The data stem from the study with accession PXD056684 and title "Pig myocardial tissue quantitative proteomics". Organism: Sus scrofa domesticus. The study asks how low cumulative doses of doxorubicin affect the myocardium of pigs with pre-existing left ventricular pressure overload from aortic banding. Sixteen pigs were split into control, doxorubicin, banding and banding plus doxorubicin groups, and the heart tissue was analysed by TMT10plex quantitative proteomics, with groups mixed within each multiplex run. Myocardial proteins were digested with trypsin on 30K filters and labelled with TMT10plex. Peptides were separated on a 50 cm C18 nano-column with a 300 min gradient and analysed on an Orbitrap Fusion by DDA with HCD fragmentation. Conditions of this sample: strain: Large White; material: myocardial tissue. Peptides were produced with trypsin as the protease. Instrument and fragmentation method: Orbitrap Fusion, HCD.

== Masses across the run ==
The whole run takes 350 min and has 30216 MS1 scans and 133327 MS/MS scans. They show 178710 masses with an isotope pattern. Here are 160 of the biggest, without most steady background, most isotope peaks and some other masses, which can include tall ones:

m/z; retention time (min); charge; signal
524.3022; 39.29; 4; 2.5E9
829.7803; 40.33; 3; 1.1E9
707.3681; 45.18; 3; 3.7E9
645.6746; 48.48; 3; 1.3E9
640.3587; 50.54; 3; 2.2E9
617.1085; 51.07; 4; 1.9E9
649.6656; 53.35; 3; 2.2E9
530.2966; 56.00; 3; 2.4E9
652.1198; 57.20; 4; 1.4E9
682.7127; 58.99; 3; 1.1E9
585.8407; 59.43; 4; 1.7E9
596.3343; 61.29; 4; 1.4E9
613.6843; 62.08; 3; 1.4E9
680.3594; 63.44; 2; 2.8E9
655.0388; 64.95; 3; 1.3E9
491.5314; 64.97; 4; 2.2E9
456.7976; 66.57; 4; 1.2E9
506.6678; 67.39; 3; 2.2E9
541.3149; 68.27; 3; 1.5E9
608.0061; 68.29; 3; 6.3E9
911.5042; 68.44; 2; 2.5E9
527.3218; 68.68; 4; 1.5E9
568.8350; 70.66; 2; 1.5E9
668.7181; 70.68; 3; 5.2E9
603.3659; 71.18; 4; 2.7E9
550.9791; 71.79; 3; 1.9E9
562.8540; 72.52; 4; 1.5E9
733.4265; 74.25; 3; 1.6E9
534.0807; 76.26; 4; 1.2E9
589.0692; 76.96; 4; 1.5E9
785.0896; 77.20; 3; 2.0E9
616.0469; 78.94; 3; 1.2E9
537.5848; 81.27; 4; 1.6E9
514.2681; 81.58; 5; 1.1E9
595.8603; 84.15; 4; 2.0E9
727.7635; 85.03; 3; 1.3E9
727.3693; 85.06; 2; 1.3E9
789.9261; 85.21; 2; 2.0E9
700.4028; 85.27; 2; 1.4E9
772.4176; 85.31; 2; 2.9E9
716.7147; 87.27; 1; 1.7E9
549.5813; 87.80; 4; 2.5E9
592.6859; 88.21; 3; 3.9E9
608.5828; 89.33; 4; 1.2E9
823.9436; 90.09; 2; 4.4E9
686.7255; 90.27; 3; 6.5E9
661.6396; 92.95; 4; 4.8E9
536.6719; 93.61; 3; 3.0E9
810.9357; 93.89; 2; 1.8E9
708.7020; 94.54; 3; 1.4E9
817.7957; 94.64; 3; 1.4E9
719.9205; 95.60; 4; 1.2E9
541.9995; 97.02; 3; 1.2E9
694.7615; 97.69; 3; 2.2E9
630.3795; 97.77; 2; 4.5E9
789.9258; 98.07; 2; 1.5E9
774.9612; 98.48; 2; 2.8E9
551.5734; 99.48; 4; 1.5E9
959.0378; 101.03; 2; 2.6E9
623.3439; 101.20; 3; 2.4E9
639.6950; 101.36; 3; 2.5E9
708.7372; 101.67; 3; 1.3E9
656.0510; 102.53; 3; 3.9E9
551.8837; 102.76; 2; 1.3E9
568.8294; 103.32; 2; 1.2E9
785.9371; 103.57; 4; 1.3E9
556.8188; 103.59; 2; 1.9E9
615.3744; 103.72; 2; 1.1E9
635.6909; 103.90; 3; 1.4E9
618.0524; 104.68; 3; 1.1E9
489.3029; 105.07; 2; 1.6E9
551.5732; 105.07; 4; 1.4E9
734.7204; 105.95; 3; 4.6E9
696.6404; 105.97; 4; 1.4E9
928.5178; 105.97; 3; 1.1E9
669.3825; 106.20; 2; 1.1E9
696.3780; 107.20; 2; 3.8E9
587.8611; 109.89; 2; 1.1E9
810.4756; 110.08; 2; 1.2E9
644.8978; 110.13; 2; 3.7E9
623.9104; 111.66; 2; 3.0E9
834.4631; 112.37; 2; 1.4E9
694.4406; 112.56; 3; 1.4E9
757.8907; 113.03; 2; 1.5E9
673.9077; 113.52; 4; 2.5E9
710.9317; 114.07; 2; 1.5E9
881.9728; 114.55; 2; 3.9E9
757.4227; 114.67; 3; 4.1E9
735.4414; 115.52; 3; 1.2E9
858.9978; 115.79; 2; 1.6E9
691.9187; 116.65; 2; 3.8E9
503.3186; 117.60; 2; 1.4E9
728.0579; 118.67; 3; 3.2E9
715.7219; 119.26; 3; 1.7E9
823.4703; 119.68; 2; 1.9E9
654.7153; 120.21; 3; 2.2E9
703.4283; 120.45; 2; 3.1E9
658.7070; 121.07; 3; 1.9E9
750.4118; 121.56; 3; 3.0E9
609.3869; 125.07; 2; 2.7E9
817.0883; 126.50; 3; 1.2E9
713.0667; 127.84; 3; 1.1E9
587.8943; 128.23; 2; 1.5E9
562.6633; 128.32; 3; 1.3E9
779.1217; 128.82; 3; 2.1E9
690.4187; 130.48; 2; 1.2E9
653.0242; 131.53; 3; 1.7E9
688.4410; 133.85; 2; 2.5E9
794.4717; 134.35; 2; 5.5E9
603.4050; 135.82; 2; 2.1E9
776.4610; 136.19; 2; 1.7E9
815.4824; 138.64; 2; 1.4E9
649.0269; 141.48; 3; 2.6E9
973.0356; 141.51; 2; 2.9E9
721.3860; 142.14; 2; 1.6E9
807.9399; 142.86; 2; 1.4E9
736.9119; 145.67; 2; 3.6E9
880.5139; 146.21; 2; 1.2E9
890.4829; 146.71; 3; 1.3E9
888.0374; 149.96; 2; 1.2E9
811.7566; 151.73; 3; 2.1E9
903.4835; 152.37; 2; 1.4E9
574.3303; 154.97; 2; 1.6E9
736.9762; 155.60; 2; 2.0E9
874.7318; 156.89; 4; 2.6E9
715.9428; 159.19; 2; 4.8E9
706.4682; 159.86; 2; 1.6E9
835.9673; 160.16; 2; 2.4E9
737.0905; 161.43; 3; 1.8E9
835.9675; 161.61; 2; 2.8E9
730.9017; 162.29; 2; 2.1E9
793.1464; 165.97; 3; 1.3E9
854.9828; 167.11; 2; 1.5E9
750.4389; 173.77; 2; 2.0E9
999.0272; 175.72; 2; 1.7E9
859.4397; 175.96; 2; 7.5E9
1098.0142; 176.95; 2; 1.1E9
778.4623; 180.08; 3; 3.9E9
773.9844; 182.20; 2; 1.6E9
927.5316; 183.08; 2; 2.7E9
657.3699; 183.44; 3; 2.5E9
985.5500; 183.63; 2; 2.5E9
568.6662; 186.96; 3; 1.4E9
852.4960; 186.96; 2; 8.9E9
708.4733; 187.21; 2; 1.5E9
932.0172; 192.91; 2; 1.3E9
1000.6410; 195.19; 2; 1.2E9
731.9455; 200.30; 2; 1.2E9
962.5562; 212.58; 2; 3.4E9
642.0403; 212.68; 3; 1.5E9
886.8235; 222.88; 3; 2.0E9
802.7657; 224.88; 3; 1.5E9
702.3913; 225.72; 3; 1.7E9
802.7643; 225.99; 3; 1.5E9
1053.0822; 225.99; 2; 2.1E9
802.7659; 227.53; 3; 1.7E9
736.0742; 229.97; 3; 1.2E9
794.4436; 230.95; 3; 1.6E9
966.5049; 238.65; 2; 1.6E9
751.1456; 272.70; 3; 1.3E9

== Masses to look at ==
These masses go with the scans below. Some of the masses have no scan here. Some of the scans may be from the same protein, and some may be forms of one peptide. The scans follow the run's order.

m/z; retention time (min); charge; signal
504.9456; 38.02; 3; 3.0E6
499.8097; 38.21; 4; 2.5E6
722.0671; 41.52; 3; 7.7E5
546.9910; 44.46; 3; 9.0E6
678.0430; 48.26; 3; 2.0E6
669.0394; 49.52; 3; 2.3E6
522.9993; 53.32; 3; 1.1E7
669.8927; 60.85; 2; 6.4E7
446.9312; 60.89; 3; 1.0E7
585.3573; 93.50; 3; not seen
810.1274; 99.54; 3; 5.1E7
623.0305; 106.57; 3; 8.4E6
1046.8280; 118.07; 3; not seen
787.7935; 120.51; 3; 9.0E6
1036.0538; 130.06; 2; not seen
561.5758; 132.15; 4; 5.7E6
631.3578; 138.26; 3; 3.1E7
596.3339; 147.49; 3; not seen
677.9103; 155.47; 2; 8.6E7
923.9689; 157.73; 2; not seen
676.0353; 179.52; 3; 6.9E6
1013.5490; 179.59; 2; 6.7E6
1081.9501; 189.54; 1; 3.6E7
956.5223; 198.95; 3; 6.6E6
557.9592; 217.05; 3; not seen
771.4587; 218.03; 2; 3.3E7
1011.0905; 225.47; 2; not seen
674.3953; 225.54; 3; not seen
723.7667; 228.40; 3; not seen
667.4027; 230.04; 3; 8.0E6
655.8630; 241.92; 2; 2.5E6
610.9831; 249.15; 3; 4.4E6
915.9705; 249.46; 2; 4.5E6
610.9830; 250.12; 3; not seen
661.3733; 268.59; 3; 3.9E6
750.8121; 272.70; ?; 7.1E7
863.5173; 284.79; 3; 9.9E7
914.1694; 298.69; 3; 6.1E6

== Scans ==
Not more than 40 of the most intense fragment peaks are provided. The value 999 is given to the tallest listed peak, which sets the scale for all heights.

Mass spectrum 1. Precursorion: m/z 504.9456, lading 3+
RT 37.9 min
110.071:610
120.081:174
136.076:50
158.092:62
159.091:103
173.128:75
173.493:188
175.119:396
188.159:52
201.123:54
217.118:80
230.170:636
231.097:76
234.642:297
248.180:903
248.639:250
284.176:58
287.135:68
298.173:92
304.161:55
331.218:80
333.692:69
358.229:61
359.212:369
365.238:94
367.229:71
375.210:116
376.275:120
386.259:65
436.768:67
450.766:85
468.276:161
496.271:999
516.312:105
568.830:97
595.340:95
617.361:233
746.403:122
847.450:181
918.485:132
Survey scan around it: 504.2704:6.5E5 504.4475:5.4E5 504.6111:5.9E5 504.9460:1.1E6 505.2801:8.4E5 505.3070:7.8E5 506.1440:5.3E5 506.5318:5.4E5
Peaks accounted for:
ion	m/z
Imm-H	110.071
y1-NH3	158.092
int(IS-CO)	173.128
y1	175.119
int(IS)	201.123
whole tag	230.170
int(TE)	231.097
b2++	248.639
y2-NH3	287.135
b3++	298.173
y2	304.161
a1	331.218
b4++	333.692
b1	359.212
b5-H2O++	375.210
a2	468.276
b2	496.271
b3	595.340
y5	617.361
y6	746.403
y7	847.450
y8	918.485
Sequence: (tmt)-EHVATEISIER (secure)

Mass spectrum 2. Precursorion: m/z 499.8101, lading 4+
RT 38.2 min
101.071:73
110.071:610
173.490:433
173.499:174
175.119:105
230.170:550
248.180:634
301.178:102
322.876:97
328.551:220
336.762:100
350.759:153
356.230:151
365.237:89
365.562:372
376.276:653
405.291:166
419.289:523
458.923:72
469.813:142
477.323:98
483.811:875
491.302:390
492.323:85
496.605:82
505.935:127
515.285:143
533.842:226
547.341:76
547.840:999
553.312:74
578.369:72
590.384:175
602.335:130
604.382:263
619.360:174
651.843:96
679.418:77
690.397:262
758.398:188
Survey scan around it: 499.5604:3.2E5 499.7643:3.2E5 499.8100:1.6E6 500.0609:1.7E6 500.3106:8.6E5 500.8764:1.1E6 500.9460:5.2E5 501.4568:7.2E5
Peaks accounted for:
ion	m/z
Imm-Q	101.071
Imm-H	110.071
whole tag	230.170
y3-H2O++	301.178
b4+++	322.876
b2++	350.759
b5+++	365.562
y1	376.276
b3++	419.289
b4++	483.811
y2	491.302
b5++	547.840
y3-NH3	602.335
b6++	604.382
y3	619.360
y4	690.397
Sequence: (tmt)-K(tmt)LHEQLVAQDK(tmt) (secure)

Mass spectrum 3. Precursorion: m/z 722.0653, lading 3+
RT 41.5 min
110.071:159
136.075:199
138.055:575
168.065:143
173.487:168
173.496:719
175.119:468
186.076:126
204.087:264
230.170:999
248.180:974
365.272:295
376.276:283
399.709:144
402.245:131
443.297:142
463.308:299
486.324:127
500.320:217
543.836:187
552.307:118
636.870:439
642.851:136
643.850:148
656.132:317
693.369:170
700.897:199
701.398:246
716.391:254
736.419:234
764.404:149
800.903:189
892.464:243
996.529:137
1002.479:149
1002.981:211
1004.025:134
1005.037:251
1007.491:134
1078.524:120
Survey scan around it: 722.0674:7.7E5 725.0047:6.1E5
Peaks accounted for:
ion	m/z
Imm-Y	136.075
y1	175.119
whole tag	230.170
y4	402.245
b4++	443.297
b5++	500.320
b6++	543.836
b8++	636.870
y6	693.369
b9++	700.897
b9++ 13C	701.398
precursor-NH3+++	716.391
b10++	736.419
y7	764.404
y8	892.464
y9	1007.491
y10	1078.524
Sequence: (tmt)-K(tmt)GLQNSADQAYQGAVR (secure)

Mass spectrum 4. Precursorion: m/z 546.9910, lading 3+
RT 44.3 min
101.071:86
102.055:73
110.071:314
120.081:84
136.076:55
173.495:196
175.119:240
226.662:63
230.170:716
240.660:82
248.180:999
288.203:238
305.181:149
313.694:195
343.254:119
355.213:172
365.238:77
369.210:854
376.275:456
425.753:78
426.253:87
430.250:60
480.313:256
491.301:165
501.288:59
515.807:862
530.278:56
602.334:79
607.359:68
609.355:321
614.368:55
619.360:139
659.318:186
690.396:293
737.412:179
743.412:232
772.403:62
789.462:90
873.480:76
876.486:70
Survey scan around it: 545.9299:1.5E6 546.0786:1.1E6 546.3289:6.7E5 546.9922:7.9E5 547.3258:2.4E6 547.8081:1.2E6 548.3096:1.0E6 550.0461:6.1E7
Against scan 2, this peptide measures about 357.26 Da lighter. Recurring here: that scan's y1, y2, y3 and y4. Moved by the same mass, divided by the ion's charge: scan 2's b3++ to 240.660 (b2++ here), b4++ to 305.181 (b3++ here), b5++ to 369.210 (b4++ here), b6++ to 425.753 (b5++ here).
Peaks accounted for:
ion	m/z
Imm-Q	101.071
Imm-E	102.055
Imm-H	110.071
whole tag	230.170
b2++	240.660
b3++	305.181
b1	343.254
b4++	369.210
y1	376.275
b5++	425.753
b2	480.313
y2	491.301
y7++	515.807
y3-NH3	602.334
b3	609.355
y3	619.360
y4	690.396
b4	737.412
y5	789.462
Sequence: (tmt)-LHEQLVAQDK(tmt) (secure)

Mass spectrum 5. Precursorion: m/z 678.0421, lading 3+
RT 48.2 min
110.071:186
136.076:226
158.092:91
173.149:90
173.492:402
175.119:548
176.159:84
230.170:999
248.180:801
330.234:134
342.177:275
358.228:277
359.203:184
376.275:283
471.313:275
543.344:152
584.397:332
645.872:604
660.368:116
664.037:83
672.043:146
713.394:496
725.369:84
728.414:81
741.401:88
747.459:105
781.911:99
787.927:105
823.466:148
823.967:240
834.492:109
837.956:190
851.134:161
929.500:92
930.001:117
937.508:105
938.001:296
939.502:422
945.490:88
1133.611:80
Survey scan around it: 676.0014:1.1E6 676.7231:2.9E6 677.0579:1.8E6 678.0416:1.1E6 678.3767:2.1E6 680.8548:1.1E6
Peaks accounted for:
ion	m/z
Imm-Y	136.076
y1-NH3	158.092
y1	175.119
whole tag	230.170
a1	330.234
y3-NH3	342.177
b1	358.228
y3	359.203
b2	471.313
b3	584.397
b9++	660.368
precursor-H2O+++	672.043
y7	713.394
b4	747.459
b12++	787.927
b5	834.492
y15++	837.956
b15++	929.500
b15++ 13C	930.001
Sequence: (tmt)-QLIYSTNNRPTGVPSR (secure)

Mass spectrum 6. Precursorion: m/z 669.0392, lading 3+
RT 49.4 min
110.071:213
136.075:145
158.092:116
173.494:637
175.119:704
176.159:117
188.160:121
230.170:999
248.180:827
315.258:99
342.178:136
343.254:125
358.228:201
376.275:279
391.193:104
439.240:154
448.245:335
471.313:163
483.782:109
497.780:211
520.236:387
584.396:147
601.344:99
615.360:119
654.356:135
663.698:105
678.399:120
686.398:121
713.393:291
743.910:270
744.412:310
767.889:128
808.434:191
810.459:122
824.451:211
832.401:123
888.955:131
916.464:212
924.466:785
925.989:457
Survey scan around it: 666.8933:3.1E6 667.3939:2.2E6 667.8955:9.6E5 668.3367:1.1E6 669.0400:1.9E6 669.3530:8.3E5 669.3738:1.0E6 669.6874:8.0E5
Peaks accounted for:
ion	m/z
Imm-Y	136.075
y1-NH3	158.092
y1	175.119
whole tag	230.170
y3-NH3	342.178
b1	358.228
b2	471.313
b3	584.396
y7	713.393
y15++	824.451
Sequence: (tmt)-QLIYSTNSRPTGVPSR (probable)

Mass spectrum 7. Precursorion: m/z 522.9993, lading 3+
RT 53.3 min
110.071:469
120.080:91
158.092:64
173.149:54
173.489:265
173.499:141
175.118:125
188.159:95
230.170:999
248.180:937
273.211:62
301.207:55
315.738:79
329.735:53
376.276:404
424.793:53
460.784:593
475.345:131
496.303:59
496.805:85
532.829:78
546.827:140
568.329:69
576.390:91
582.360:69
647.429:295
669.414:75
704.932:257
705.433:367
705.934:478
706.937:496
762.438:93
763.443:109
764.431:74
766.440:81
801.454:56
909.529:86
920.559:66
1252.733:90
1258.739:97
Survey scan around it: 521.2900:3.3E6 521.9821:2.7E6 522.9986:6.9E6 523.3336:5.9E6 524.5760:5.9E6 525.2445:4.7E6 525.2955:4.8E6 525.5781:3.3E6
Peaks accounted for:
ion	m/z
Imm-F	120.080
whole tag	230.170
a1	273.211
b1	301.207
b2++	329.735
y1	376.276
b4++	460.784
y2	475.345
b5++	496.303
b6++	546.827
y3	576.390
y4	647.429
y6	909.529
b4	920.559
Sequence: (tmt)-AK(tmt)FDATVK(tmt) (secure)

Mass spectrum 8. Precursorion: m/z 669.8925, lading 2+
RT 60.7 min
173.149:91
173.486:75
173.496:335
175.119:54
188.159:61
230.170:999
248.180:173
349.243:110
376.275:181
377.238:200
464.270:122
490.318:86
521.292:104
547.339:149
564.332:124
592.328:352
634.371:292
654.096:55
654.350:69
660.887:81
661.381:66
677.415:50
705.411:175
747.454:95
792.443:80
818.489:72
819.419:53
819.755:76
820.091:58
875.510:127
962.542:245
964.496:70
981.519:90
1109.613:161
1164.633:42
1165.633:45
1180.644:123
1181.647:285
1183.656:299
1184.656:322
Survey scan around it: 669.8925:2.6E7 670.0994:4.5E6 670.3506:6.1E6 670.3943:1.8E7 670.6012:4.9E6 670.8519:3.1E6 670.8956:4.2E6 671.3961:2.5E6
Peaks accounted for:
ion	m/z
whole tag	230.170
a1	349.243
y1	376.275
b1	377.238
b2	464.270
y2	490.318
b3	521.292
y3	547.339
a4	564.332
b4	592.328
y4	634.371
precursor-H2O++	660.887
precursor-NH3++	661.381
a5	677.415
b5	705.411
y5	747.454
b6	792.443
y6	818.489
y7	875.510
y8	962.542
Sequence: (tmt)-FSGAISGNK(tmt) (secure)

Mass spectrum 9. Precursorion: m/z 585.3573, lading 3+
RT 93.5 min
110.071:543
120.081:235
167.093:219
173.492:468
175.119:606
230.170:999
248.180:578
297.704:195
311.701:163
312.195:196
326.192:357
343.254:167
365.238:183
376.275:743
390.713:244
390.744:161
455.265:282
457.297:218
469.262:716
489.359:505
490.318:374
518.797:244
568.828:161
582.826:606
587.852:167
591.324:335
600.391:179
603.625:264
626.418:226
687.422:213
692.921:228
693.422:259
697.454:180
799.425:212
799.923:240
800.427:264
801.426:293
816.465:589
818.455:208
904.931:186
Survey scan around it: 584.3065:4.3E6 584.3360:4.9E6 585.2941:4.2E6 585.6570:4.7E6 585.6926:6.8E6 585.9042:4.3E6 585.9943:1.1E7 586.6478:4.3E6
Peaks accounted for:
ion	m/z
Imm-H	110.071
whole tag	230.170
b1	343.254
y1	376.275
y2	489.359
y8-H2O++	568.828
b4	600.391
y3	626.418
b5	687.422
y4	697.454
b6	816.465
Sequence: (tmt)-IVSASEIQAHLK(tmt) (secure)

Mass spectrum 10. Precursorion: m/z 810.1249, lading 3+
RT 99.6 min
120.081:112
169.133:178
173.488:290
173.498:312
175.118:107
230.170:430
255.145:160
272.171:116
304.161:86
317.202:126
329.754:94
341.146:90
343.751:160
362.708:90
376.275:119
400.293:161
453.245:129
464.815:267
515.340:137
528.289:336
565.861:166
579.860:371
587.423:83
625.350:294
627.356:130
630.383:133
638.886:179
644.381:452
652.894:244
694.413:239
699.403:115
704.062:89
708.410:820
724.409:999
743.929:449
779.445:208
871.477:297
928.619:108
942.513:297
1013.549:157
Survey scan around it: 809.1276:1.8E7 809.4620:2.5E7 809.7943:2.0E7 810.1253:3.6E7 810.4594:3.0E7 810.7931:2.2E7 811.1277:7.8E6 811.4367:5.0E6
Peaks accounted for:
ion	m/z
Imm-F	120.081
y1	175.118
whole tag	230.170
y2-NH3	255.145
y2	272.171
b2++	343.751
y8++	362.708
b3++	400.293
int(PVGGAA)	453.245
b4++	464.815
b5++	515.340
y6	528.289
b6++	579.860
b1	587.423
y7	627.356
b7++	644.381
b8-H2O++	699.403
b8++	708.410
y8	724.409
b9++	743.929
b10++	779.445
y9	871.477
b4	928.619
y10	942.513
y11	1013.549
Sequence: (tmt)-K(tmt)VLETEEQAAFPVGGAAPR (secure)

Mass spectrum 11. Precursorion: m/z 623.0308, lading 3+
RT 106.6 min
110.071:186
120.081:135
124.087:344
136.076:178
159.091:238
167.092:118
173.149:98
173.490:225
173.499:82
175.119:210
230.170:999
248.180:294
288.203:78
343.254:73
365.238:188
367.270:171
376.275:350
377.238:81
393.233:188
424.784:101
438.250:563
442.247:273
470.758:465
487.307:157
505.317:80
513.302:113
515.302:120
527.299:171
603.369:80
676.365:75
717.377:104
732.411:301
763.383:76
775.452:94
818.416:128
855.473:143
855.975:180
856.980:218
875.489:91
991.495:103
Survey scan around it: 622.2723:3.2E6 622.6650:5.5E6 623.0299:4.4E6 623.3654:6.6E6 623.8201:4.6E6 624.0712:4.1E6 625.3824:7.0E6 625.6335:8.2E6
Peaks accounted for:
ion	m/z
Imm-F	120.081
whole tag	230.170
y2++	367.270
y1	376.275
b1	377.238
y3++	424.784
b5	775.452
Sequence: (tmt)-FGLLDEDDK(tmt)K(tmt) (probable)

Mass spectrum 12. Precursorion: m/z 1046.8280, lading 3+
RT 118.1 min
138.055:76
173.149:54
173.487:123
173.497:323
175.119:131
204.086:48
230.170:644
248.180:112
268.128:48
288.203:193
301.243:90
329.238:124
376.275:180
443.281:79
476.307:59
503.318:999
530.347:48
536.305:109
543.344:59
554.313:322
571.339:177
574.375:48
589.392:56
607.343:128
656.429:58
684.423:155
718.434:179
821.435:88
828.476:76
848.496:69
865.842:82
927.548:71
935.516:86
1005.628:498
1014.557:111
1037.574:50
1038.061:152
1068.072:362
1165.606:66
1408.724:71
Peaks accounted for: no assignments
Sequence: none found
Part of the spectrum fits: (tmt)-VNQIGSVTESIQAC(cam)K(tmt) (2+, m/z 1046.58): y1 376.275, b2 443.281, y2 536.305, b3 571.339, y3 607.343, b4 684.423, b6 828.476, b7 927.548, y6 935.516, y8 1165.606, y11 1408.724

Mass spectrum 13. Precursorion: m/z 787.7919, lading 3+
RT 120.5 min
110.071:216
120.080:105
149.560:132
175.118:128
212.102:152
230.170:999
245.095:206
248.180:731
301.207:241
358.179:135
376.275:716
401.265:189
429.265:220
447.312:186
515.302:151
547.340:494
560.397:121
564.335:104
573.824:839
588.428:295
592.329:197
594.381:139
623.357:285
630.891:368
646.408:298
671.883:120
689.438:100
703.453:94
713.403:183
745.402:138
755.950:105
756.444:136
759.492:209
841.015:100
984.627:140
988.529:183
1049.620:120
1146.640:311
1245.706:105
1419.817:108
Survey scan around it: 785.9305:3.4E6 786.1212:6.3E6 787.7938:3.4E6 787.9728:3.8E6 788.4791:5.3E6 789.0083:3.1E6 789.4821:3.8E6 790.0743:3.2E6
Peaks accounted for:
ion	m/z
whole tag	230.170
int(PM(ox)I)	358.179
y1	376.275
b3++	401.265
y3	547.340
b6++	573.824
b7++	623.357
y4	646.408
b8++	671.883
b9++	745.402
y5	759.492
b6	1146.640
b7	1245.706
Sequence: (tmt)-VK(tmt)DTEDVPM(ox)ILVGNK(tmt) (secure)

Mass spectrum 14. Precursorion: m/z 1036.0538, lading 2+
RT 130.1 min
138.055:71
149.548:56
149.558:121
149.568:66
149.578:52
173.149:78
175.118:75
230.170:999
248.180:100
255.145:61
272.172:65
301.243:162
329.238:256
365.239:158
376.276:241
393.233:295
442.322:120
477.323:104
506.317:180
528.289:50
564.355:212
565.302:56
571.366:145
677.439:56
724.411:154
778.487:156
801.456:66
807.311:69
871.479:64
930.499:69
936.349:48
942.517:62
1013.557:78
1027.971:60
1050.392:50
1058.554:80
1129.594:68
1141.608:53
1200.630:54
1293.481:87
Compared with scan 10, the neutral mass is about 357.26 Da lighter. The peaks in common include that scan's y1, y2, y6, y8, y9, y10 and y11. Moved by the same mass: that scan's b4 to 571.366 (b3 here).
Peaks accounted for:
ion	m/z
y1	175.118
whole tag	230.170
y2-NH3	255.145
y2	272.172
a1	301.243
b1	329.238
b2	442.322
y6	528.289
b3	571.366
y8	724.411
b5	801.456
y9	871.479
b6	930.499
y10	942.517
y11	1013.557
b7	1058.554
b8	1129.594
y12	1141.608
b9	1200.630
Sequence: (tmt)-VLETEEQAAFPVGGAAPR (secure)

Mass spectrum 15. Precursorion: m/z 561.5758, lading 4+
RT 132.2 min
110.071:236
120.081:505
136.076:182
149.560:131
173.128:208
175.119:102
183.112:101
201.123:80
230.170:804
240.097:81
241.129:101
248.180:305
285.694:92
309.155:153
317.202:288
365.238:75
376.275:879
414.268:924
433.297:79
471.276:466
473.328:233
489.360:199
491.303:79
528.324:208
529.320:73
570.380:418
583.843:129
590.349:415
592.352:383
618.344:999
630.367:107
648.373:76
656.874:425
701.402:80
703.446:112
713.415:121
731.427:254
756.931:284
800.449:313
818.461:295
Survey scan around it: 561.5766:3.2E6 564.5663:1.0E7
Peaks accounted for:
ion	m/z
Imm-F	120.081
int(LS-CO)	173.128
int(LS-H2O)	183.112
int(LS)	201.123
whole tag	230.170
y3++	285.694
b1	317.202
y1	376.275
y5++	414.268
b3	471.276
y2	473.328
y7++	528.324
y3	570.380
y8-NH3++	583.843
a4	590.349
y8++	592.352
b4	618.344
y9++	656.874
y10++	713.415
b5	731.427
y11++	756.931
b6-H2O	800.449
b6	818.461
Sequence: (tmt)-SPGFLSIEQLDTRPPK(tmt) (secure)

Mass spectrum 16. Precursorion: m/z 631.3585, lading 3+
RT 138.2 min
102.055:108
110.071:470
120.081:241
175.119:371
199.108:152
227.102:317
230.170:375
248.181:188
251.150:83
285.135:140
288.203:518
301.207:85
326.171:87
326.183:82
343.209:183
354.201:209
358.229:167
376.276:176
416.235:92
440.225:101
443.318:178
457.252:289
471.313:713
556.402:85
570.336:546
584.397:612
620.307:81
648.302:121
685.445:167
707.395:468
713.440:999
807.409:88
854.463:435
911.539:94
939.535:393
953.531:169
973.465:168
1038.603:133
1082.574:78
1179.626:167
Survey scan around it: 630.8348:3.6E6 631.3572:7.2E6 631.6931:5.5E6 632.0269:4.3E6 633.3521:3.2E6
Peaks accounted for:
ion	m/z
Imm-E	102.055
Imm-H	110.071
Imm-F	120.081
y1	175.119
int(EP-CO)	199.108
int(EP)	227.102
whole tag	230.170
int(HL)	251.150
int(FH)	285.135
b1	301.207
int(PEV)	326.171
y3-NH3	326.183
y3	343.209
y6++	354.201
b2	358.229
y4-NH3	440.225
a3	443.318
y4	457.252
b3	471.313
a4	556.402
y5	570.336
b4	584.397
a5	685.445
y6	707.395
b5	713.440
y7	854.463
a7	911.539
b7	939.535
y8	953.531
b8	1038.603
y9	1082.574
y10	1179.626
Sequence: (tmt)-AGLLEPEVFHLNPAR (secure)

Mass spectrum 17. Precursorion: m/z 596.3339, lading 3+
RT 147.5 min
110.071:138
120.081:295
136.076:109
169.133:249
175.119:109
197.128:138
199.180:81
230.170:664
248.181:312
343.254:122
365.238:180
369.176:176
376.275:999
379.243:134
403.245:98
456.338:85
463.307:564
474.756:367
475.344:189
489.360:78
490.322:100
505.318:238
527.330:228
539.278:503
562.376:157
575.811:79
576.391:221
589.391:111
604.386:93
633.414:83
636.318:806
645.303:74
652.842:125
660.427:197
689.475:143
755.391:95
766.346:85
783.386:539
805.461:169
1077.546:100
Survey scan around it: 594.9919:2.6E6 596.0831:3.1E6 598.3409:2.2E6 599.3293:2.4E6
Peaks accounted for:
ion	m/z
Imm-F	120.081
whole tag	230.170
int(PVGD)	369.176
y1	376.275
y2	463.307
int(PVGDAV)	539.278
y3	562.376
y4	633.414
b4	636.318
a5	755.391
b5	783.386
y6	805.461
Sequence: (tmt)-GSFDFPVGDAVSK(tmt) via the M+3 peak (probable)

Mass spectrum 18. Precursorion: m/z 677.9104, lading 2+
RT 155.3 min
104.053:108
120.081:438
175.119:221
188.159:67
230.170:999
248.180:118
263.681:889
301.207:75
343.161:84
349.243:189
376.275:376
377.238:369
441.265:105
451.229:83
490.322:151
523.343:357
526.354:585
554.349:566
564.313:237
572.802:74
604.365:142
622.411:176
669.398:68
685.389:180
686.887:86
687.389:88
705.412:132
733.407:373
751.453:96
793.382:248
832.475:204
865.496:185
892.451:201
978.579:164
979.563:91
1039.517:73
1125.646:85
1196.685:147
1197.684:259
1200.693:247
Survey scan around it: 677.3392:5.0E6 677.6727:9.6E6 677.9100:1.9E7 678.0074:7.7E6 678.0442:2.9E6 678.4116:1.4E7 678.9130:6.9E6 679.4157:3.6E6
Peaks accounted for:
ion	m/z
Imm-F	120.081
whole tag	230.170
int(NEV)	343.161
a1	349.243
y1	376.275
b1	377.238
b2	490.322
y2	523.343
b3	604.365
y3	622.411
precursor-NH3++	669.398
a4	705.412
b4	733.407
y4	751.453
b5	832.475
y5	865.496
y6	978.579
Sequence: (tmt)-FLNEVFK(tmt) (secure)

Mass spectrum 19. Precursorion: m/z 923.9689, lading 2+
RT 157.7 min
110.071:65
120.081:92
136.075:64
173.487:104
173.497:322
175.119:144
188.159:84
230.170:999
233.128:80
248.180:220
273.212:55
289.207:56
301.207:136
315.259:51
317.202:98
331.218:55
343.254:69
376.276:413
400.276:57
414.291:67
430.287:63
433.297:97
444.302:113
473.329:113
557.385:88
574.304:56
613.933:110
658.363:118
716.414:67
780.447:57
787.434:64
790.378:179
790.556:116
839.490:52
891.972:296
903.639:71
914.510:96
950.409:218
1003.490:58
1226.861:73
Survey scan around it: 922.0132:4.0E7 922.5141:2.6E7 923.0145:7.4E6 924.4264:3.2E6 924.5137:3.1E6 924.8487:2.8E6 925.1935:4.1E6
Peaks accounted for:
ion	m/z
Imm-F	120.081
whole tag	230.170
a1	273.212
b1	301.207
y1	376.276
b2	414.291
y2	433.297
b4	658.363
y5	780.447
precursor-CH4SO++	891.972
b7-CH4SO	1003.490
Sequence: (tmt)-ALEDM(ox)FDAFEGK(tmt) (secure)

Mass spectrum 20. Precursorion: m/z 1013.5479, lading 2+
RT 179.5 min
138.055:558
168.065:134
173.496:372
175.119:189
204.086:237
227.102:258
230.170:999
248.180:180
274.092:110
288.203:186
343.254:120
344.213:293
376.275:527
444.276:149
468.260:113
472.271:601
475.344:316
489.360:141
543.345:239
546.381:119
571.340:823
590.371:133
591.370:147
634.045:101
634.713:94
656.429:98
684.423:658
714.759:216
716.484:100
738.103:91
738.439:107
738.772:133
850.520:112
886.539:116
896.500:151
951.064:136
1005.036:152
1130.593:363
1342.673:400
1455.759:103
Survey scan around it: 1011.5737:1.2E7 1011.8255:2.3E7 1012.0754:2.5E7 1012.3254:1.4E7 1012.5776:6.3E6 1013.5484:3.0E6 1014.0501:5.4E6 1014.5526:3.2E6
Peaks accounted for:
ion	m/z
y1	175.119
whole tag	230.170
y2	288.203
b1	344.213
a2	444.276
b2	472.271
a3	543.345
b3	571.340
a4	656.429
b4	684.423
b6	896.500
precursor-NH3++	1005.036
y10	1130.593
y12	1342.673
y13	1455.759
Sequence: (tmt)-NQVIPDLQAAGWSELR (probable)

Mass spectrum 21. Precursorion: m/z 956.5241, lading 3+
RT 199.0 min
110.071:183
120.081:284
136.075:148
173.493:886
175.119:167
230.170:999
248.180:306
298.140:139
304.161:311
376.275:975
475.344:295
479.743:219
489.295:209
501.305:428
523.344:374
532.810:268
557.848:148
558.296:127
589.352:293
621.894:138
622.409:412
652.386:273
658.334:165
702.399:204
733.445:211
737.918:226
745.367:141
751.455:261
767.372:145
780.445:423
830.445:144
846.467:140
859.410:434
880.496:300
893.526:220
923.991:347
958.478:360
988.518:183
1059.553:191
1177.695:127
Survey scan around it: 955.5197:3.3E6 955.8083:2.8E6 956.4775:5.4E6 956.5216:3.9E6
Peaks accounted for:
ion	m/z
Imm-F	120.081
y1	175.119
whole tag	230.170
int(PEA)	298.140
b4++	489.295
b5++	532.810
b6++	589.352
b8++	702.399
b9++	737.918
y8	830.445
y10	988.518
y11	1059.553
b6	1177.695
Sequence: (tmt)-K(tmt)NFESLPEAFSVASAAAALSQNR via the M+1 peak (probable)

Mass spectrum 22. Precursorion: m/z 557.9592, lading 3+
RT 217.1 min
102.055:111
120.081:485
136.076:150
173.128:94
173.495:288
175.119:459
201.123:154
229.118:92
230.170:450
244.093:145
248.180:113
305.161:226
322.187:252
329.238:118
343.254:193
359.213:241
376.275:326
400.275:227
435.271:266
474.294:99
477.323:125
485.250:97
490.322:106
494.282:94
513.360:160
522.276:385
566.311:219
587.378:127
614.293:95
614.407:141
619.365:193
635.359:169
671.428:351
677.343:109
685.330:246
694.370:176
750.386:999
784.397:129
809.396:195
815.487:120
Peaks accounted for:
ion	m/z
Imm-E	102.055
Imm-F	120.081
Imm-Y	136.076
y1	175.119
int(LD-CO)	201.123
int(LD)	229.118
whole tag	230.170
int(DQ)	244.093
y2-NH3	305.161
y2	322.187
b1	359.213
y3	435.271
a2	494.282
b2	522.276
y4	566.311
b3	635.359
y5-NH3	677.343
y5	694.370
b4	750.386
y6	809.396
Sequence: (tmt)-EYLDIDQMIFR (secure)

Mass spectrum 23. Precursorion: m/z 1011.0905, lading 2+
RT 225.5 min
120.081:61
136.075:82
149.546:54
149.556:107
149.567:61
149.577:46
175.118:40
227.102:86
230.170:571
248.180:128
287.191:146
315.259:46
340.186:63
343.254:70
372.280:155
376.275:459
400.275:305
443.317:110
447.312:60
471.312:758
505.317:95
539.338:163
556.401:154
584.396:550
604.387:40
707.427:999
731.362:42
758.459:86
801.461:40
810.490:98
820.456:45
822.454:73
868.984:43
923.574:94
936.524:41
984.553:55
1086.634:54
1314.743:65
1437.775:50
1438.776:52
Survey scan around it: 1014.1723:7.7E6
Peaks accounted for:
ion	m/z
Imm-Y	136.075
int(PE)	227.102
whole tag	230.170
b1	287.191
int(LPE)	340.186
a2	372.280
y1	376.275
b2	400.275
a3	443.317
b3	471.312
y2	539.338
a4	556.401
b4	584.396
y4	707.427
int(PELYLD)	731.362
b6	810.490
y5	822.454
b7	923.574
b8	1086.634
b10	1314.743
y10	1437.775
y10 13C	1438.776
Sequence: (tmt)-GIALPELYLDPAYK(tmt) (secure)

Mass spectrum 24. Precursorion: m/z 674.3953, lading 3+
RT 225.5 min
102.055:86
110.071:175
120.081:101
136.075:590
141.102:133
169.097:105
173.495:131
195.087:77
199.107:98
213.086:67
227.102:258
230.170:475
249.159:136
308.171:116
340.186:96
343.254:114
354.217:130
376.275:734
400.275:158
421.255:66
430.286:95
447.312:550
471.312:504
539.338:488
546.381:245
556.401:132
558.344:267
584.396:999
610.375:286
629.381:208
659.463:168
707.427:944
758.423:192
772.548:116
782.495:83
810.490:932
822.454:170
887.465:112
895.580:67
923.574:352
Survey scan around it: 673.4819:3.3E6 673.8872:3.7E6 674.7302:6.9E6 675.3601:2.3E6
Same neutral mass as scan 23, at another charge and at about the same time. Shared peaks include scan 23's b3, b4, b6, b7, y1, y2, y4 and y5.
Peaks accounted for:
ion	m/z
Imm-E	102.055
Imm-Y	136.075
int(PA-CO)	141.102
int(PA)	169.097
int(PE-CO)	199.107
int(DP)	213.086
int(PE)	227.102
whole tag	230.170
int(LPE)	340.186
y4++	354.217
y1	376.275
b2	400.275
b3	471.312
y2	539.338
a4	556.401
b4	584.396
y3	610.375
y4	707.427
a6	782.495
b6	810.490
y5	822.454
a7	895.580
b7	923.574
Sequence: (tmt)-GIALPELYLDPAYK(tmt) (secure)
Probable co-eluting peptide: (tmt)-ISQAEEEDQQLLGHLLLVAK(tmt) (4+, m/z 673.89): b2 430.286, y2 447.312, y3 546.381, b3 558.344, b4 629.381, y4 659.463, b5 758.423, y5 772.548, b6 887.465

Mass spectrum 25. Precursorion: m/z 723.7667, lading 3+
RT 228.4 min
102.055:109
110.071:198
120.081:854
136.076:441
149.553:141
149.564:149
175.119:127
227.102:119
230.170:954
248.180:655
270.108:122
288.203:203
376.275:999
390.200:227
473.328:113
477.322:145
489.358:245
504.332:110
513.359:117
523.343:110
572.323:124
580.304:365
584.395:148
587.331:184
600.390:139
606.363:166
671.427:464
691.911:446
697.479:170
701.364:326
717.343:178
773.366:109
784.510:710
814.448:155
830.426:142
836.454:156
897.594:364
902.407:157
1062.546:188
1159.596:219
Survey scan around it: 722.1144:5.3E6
Peaks accounted for:
ion	m/z
Imm-E	102.055
whole tag	230.170
y1	376.275
y2	477.322
b3	513.359
y8++	580.304
b4	600.390
y3	606.363
b5	671.427
b6	784.510
y5	836.454
b7	897.594
y7	1062.546
y8	1159.596
Sequence: (tmt)-GIISALLLPPETEETK(tmt) (secure)

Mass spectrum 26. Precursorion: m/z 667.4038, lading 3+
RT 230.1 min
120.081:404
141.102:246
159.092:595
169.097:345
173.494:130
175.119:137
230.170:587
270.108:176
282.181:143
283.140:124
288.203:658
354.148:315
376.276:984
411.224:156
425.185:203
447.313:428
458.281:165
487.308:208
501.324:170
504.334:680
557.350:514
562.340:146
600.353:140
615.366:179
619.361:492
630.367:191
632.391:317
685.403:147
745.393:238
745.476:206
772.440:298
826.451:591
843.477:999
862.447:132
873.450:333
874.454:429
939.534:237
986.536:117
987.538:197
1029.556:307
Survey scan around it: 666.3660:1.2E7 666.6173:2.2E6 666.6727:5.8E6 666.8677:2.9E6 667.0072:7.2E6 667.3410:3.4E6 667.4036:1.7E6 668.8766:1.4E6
Peaks accounted for:
ion	m/z
Imm-W	159.092
whole tag	230.170
y1	376.276
y2-NH3	487.308
y2	504.334
b3	600.353
y3-NH3	615.366
y3	632.391
y4	745.476
b5	772.440
b6-NH3	826.451
b6	843.477
b7	1029.556
Sequence: (tmt)-LQETAAWLLLQQK(tmt) (secure)

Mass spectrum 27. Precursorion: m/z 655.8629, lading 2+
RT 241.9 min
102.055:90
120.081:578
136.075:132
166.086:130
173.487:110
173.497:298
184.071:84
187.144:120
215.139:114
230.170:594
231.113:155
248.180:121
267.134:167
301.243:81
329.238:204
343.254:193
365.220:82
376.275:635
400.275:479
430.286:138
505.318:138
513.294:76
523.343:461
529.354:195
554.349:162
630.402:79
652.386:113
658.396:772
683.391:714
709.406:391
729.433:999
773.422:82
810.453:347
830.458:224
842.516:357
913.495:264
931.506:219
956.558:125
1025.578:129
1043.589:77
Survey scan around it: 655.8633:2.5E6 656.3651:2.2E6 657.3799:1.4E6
Peaks accounted for:
ion	m/z
Imm-E	102.055
Imm-F	120.081
y1	166.086
whole tag	230.170
y2	267.134
a1	301.243
b1	329.238
b2	400.275
b4	554.349
b5	683.391
b6	830.458
b7-H2O	913.495
b7	931.506
Sequence: (tmt)-VAPGEFTITF (secure)
Probable co-eluting peptide: (tmt)-LSVEALNSLTGEFK(tmt) (3+, m/z 656.05): y1 376.275, b2 430.286, y2 523.343, b3 529.354, y3 652.386, b4 658.396, y4 709.406, b5 729.433, y5 810.453, b6 842.516, b7 956.558, b8 1043.589

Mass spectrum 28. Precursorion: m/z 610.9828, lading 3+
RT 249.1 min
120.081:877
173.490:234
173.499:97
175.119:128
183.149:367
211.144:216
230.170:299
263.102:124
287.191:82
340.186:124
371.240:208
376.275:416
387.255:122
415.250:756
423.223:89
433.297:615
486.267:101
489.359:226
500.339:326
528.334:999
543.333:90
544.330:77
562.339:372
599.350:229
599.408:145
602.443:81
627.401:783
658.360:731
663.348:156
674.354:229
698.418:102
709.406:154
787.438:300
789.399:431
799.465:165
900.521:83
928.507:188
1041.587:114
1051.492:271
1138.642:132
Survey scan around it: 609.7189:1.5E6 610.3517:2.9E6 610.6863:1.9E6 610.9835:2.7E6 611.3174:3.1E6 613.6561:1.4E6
Compared with scan 19, the neutral mass is about 16.00 Da lighter. Shared peaks include that scan's b4, y1 and y2.
Peaks accounted for:
ion	m/z
Imm-F	120.081
whole tag	230.170
y1	376.275
y2	433.297
b3	543.333
y3-H2O	544.330
y3	562.339
b4	658.360
y4	709.406
b5	789.399
b7	1051.492
Sequence: (tmt)-ALEDMFDAFEGK(tmt) (secure)

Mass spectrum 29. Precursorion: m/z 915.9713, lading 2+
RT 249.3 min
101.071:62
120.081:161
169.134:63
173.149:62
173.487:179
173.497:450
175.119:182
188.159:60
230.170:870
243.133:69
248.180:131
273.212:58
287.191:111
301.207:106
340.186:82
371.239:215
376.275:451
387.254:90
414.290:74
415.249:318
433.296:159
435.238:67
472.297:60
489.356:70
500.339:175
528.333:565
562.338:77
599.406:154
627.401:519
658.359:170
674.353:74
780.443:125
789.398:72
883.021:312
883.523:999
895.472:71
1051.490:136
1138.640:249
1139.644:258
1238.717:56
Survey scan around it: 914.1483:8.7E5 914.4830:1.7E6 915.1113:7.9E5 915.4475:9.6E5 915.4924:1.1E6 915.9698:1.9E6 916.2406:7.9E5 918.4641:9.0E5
Same neutral mass as scan 28, in a different charge state and at about the same time. Shared peaks include scan 28's b4, b5, b7, y1, y2 and y3.
Peaks accounted for:
ion	m/z
Imm-F	120.081
whole tag	230.170
a1	273.212
b1	301.207
y1	376.275
b2	414.290
y2	433.296
y3	562.338
b4	658.359
y5	780.443
b5	789.398
y6	895.472
b7	1051.490
Sequence: (tmt)-ALEDMFDAFEGK(tmt) (secure)

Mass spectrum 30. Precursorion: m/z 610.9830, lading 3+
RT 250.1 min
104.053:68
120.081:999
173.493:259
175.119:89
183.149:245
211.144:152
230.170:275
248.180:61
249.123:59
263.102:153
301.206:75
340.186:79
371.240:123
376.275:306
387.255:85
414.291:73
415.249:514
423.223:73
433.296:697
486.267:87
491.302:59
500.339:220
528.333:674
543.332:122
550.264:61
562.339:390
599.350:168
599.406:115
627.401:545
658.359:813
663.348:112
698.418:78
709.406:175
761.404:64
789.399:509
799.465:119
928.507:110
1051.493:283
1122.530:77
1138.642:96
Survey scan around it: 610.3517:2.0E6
The same precursor as scan 28. Recurring here: that scan's b3, b4, b5, b7, y1, y2, y3 and y4.
Peaks accounted for:
ion	m/z
Imm-M	104.053
Imm-F	120.081
whole tag	230.170
int(FD)	263.102
b1	301.206
y1	376.275
b2	414.291
y2	433.296
b3	543.332
y3	562.339
b4	658.359
y4	709.406
a5	761.404
b5	789.399
b7	1051.493
b8	1122.530
Sequence: (tmt)-ALEDMFDAFEGK(tmt) (secure)
Probable co-eluting peptide: (tmt)-GQLVPLETVLDM(ox)LR (3+, m/z 610.35): y1 175.119, b2 415.249, b3 528.333, y4 550.264, b4 627.401, y5 663.348

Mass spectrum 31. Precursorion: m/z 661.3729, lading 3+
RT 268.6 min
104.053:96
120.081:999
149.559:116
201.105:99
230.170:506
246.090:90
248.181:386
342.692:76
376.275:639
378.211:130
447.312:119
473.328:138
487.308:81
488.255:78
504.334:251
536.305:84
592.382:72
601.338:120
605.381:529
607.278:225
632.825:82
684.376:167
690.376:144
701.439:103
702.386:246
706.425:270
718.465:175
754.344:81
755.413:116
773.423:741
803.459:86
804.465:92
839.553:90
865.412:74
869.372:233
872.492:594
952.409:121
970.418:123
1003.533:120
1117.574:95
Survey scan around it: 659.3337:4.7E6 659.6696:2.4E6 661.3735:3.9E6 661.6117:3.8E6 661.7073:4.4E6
Peaks accounted for:
ion	m/z
Imm-M	104.053
Imm-F	120.081
whole tag	230.170
int(MN)	246.090
y1	376.275
y2-NH3	487.308
b2	488.255
y2	504.334
b3	601.338
y3	605.381
b4-H2O	684.376
y4-NH3	701.439
b4	702.386
y4	718.465
b5-H2O	755.413
b5	773.423
b6	872.492
b7	1003.533
b8	1117.574
Sequence: (tmt)-EELTAVMNFLTQK(tmt) (secure)

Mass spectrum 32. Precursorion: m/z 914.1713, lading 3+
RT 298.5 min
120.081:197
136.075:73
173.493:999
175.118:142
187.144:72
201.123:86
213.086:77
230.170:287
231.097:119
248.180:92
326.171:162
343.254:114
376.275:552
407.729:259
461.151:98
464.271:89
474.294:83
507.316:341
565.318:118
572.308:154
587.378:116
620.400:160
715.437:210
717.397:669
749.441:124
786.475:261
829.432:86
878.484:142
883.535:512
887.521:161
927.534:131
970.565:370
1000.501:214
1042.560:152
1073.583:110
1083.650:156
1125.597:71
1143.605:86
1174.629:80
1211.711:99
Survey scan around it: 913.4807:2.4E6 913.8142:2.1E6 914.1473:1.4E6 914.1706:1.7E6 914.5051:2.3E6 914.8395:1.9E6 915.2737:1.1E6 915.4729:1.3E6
Peaks accounted for:
ion	m/z
y1	175.118
whole tag	230.170
int(DPL)	326.171
b1	343.254
b5	717.397
y8	786.475
y9	883.535
b7	927.534
y10	970.565
b8	1042.560
y11	1083.650
b9-H2O	1125.597
b9	1143.605
y13	1211.711
Sequence: (tmt)-LTASDPLDTLGSEGALSPGGLASLLR (probable)

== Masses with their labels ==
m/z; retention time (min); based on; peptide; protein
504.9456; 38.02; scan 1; (tmt)-EHVATEISIER; APOB
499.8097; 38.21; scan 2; (tmt)-K(tmt)LHEQLVAQDK(tmt); Carnitine O-palmitoyltransferase 2, mitochondrial (A0A8D1I9E8)
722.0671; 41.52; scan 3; (tmt)-K(tmt)GLQNSADQAYQGAVR; APOB
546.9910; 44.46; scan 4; (tmt)-LHEQLVAQDK(tmt); Carnitine O-palmitoyltransferase 2, mitochondrial (A0A8D1I9E8)
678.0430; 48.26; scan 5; (tmt)-QLIYSTNNRPTGVPSR; a variant or close relative of Ig-like domain-containing protein (A0A8D0NS20)
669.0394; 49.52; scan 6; (tmt)-QLIYSTNSRPTGVPSR; Ig-like domain-containing protein (A0A8D0NS20)
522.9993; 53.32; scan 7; (tmt)-AK(tmt)FDATVK(tmt); Carnitine O-palmitoyltransferase 2, mitochondrial (A0A8D1I9E8)
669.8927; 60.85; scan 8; (tmt)-FSGAISGNK(tmt); Ig-like domain-containing protein (A0A8D0NS20)
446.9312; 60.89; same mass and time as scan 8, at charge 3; (tmt)-FSGAISGNK(tmt); Ig-like domain-containing protein (A0A8D0NS20)
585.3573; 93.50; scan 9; (tmt)-IVSASEIQAHLK(tmt); Carnitine O-palmitoyltransferase 2, mitochondrial (A0A8D1I9E8)
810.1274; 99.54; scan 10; (tmt)-K(tmt)VLETEEQAAFPVGGAAPR; Amine oxidase (A0A480YBM4)
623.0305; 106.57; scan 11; (tmt)-FGLLDEDDK(tmt)K(tmt); C4a anaphylatoxin (A0A8D1JAI8)
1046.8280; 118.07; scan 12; unknown; -
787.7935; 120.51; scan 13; (tmt)-VK(tmt)DTEDVPM(ox)ILVGNK(tmt); a variant or close relative of RAP1B
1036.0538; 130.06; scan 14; (tmt)-VLETEEQAAFPVGGAAPR; Amine oxidase (A0A480YBM4)
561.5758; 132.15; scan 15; (tmt)-SPGFLSIEQLDTRPPK(tmt); C4a anaphylatoxin (A0A8D1JAI8)
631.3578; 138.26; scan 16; (tmt)-AGLLEPEVFHLNPAR; Carnitine O-palmitoyltransferase 2, mitochondrial (A0A8D1I9E8)
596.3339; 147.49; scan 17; (tmt)-GSFDFPVGDAVSK(tmt) via the M+3 peak; C4a anaphylatoxin (A0A8D1JAI8)
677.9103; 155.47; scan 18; (tmt)-FLNEVFK(tmt); Carnitine O-palmitoyltransferase 2, mitochondrial (A0A8D1I9E8)
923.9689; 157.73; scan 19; (tmt)-ALEDM(ox)FDAFEGK(tmt); Carnitine O-palmitoyltransferase 2, mitochondrial (A0A8D1I9E8)
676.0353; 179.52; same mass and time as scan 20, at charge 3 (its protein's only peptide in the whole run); (tmt)-NQVIPDLQAAGWSELR; 4a-hydroxytetrahydrobiopterin dehydratase (A0A8D1VG16) (rests on one peptide)
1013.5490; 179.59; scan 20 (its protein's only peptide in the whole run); (tmt)-NQVIPDLQAAGWSELR; 4a-hydroxytetrahydrobiopterin dehydratase (A0A8D1VG16) (rests on one peptide)
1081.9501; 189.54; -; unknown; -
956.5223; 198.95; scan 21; (tmt)-K(tmt)NFESLPEAFSVASAAAALSQNR via the M+1 peak; RPN2
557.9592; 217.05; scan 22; (tmt)-EYLDIDQMIFR; Amine oxidase (A0A480YBM4)
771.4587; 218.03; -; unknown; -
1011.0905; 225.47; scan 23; (tmt)-GIALPELYLDPAYK(tmt); Carnitine O-palmitoyltransferase 2, mitochondrial (A0A8D1I9E8)
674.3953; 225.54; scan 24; (tmt)-GIALPELYLDPAYK(tmt); Carnitine O-palmitoyltransferase 2, mitochondrial (A0A8D1I9E8)
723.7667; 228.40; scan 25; (tmt)-GIISALLLPPETEETK(tmt); APOB
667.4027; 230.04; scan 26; (tmt)-LQETAAWLLLQQK(tmt); C4a anaphylatoxin (A0A8D1JAI8)
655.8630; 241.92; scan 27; (tmt)-VAPGEFTITF; APOB
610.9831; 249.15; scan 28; (tmt)-ALEDMFDAFEGK(tmt); Carnitine O-palmitoyltransferase 2, mitochondrial (A0A8D1I9E8)
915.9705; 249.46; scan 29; (tmt)-ALEDMFDAFEGK(tmt); Carnitine O-palmitoyltransferase 2, mitochondrial (A0A8D1I9E8)
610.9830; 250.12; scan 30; (tmt)-ALEDMFDAFEGK(tmt); Carnitine O-palmitoyltransferase 2, mitochondrial (A0A8D1I9E8)
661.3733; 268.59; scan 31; (tmt)-EELTAVMNFLTQK(tmt); Amine oxidase (A0A480YBM4)
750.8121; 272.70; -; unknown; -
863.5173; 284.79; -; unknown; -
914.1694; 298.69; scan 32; (tmt)-LTASDPLDTLGSEGALSPGGLASLLR; C4a anaphylatoxin (A0A8D1JAI8)

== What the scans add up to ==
- Scans 1, 3, 25 and 27: 4 peptides of Apolipoprotein B (APOB, A0A8D1DBA1). These scans cover residues 156-171, 194-204, 4105-4120 and 4565-4574 of its 4574 residues.
- Scans 2, 4, 7, 9, 16, 18, 19, 23, 24, 28, 29 and 30: 8 peptides of Carnitine O-palmitoyltransferase 2, mitochondrial (A0A8D1I9E8). These scans cover residues 94-104, 168-182, 263-274, 383-389, 432-439, 567-580 and 643-654 of its 658 residues.
- Scans 5, 6 and 8: 3 peptides of Ig-like domain-containing protein (A0A8D0NS20) or of its close relatives.
- Scans 10, 14, 22 and 31: 4 peptides of Amine oxidase (A0A480YBM4). These scans cover residues 118-130, 227-237 and 619-637 of its 815 residues.
- Scans 11, 15, 17, 26 and 32: 5 peptides of C4a anaphylatoxin (A0A8D1JAI8). These scans cover residues 284-293, 468-483, 915-927, 978-1003 and 1098-1110 of its 1791 residues.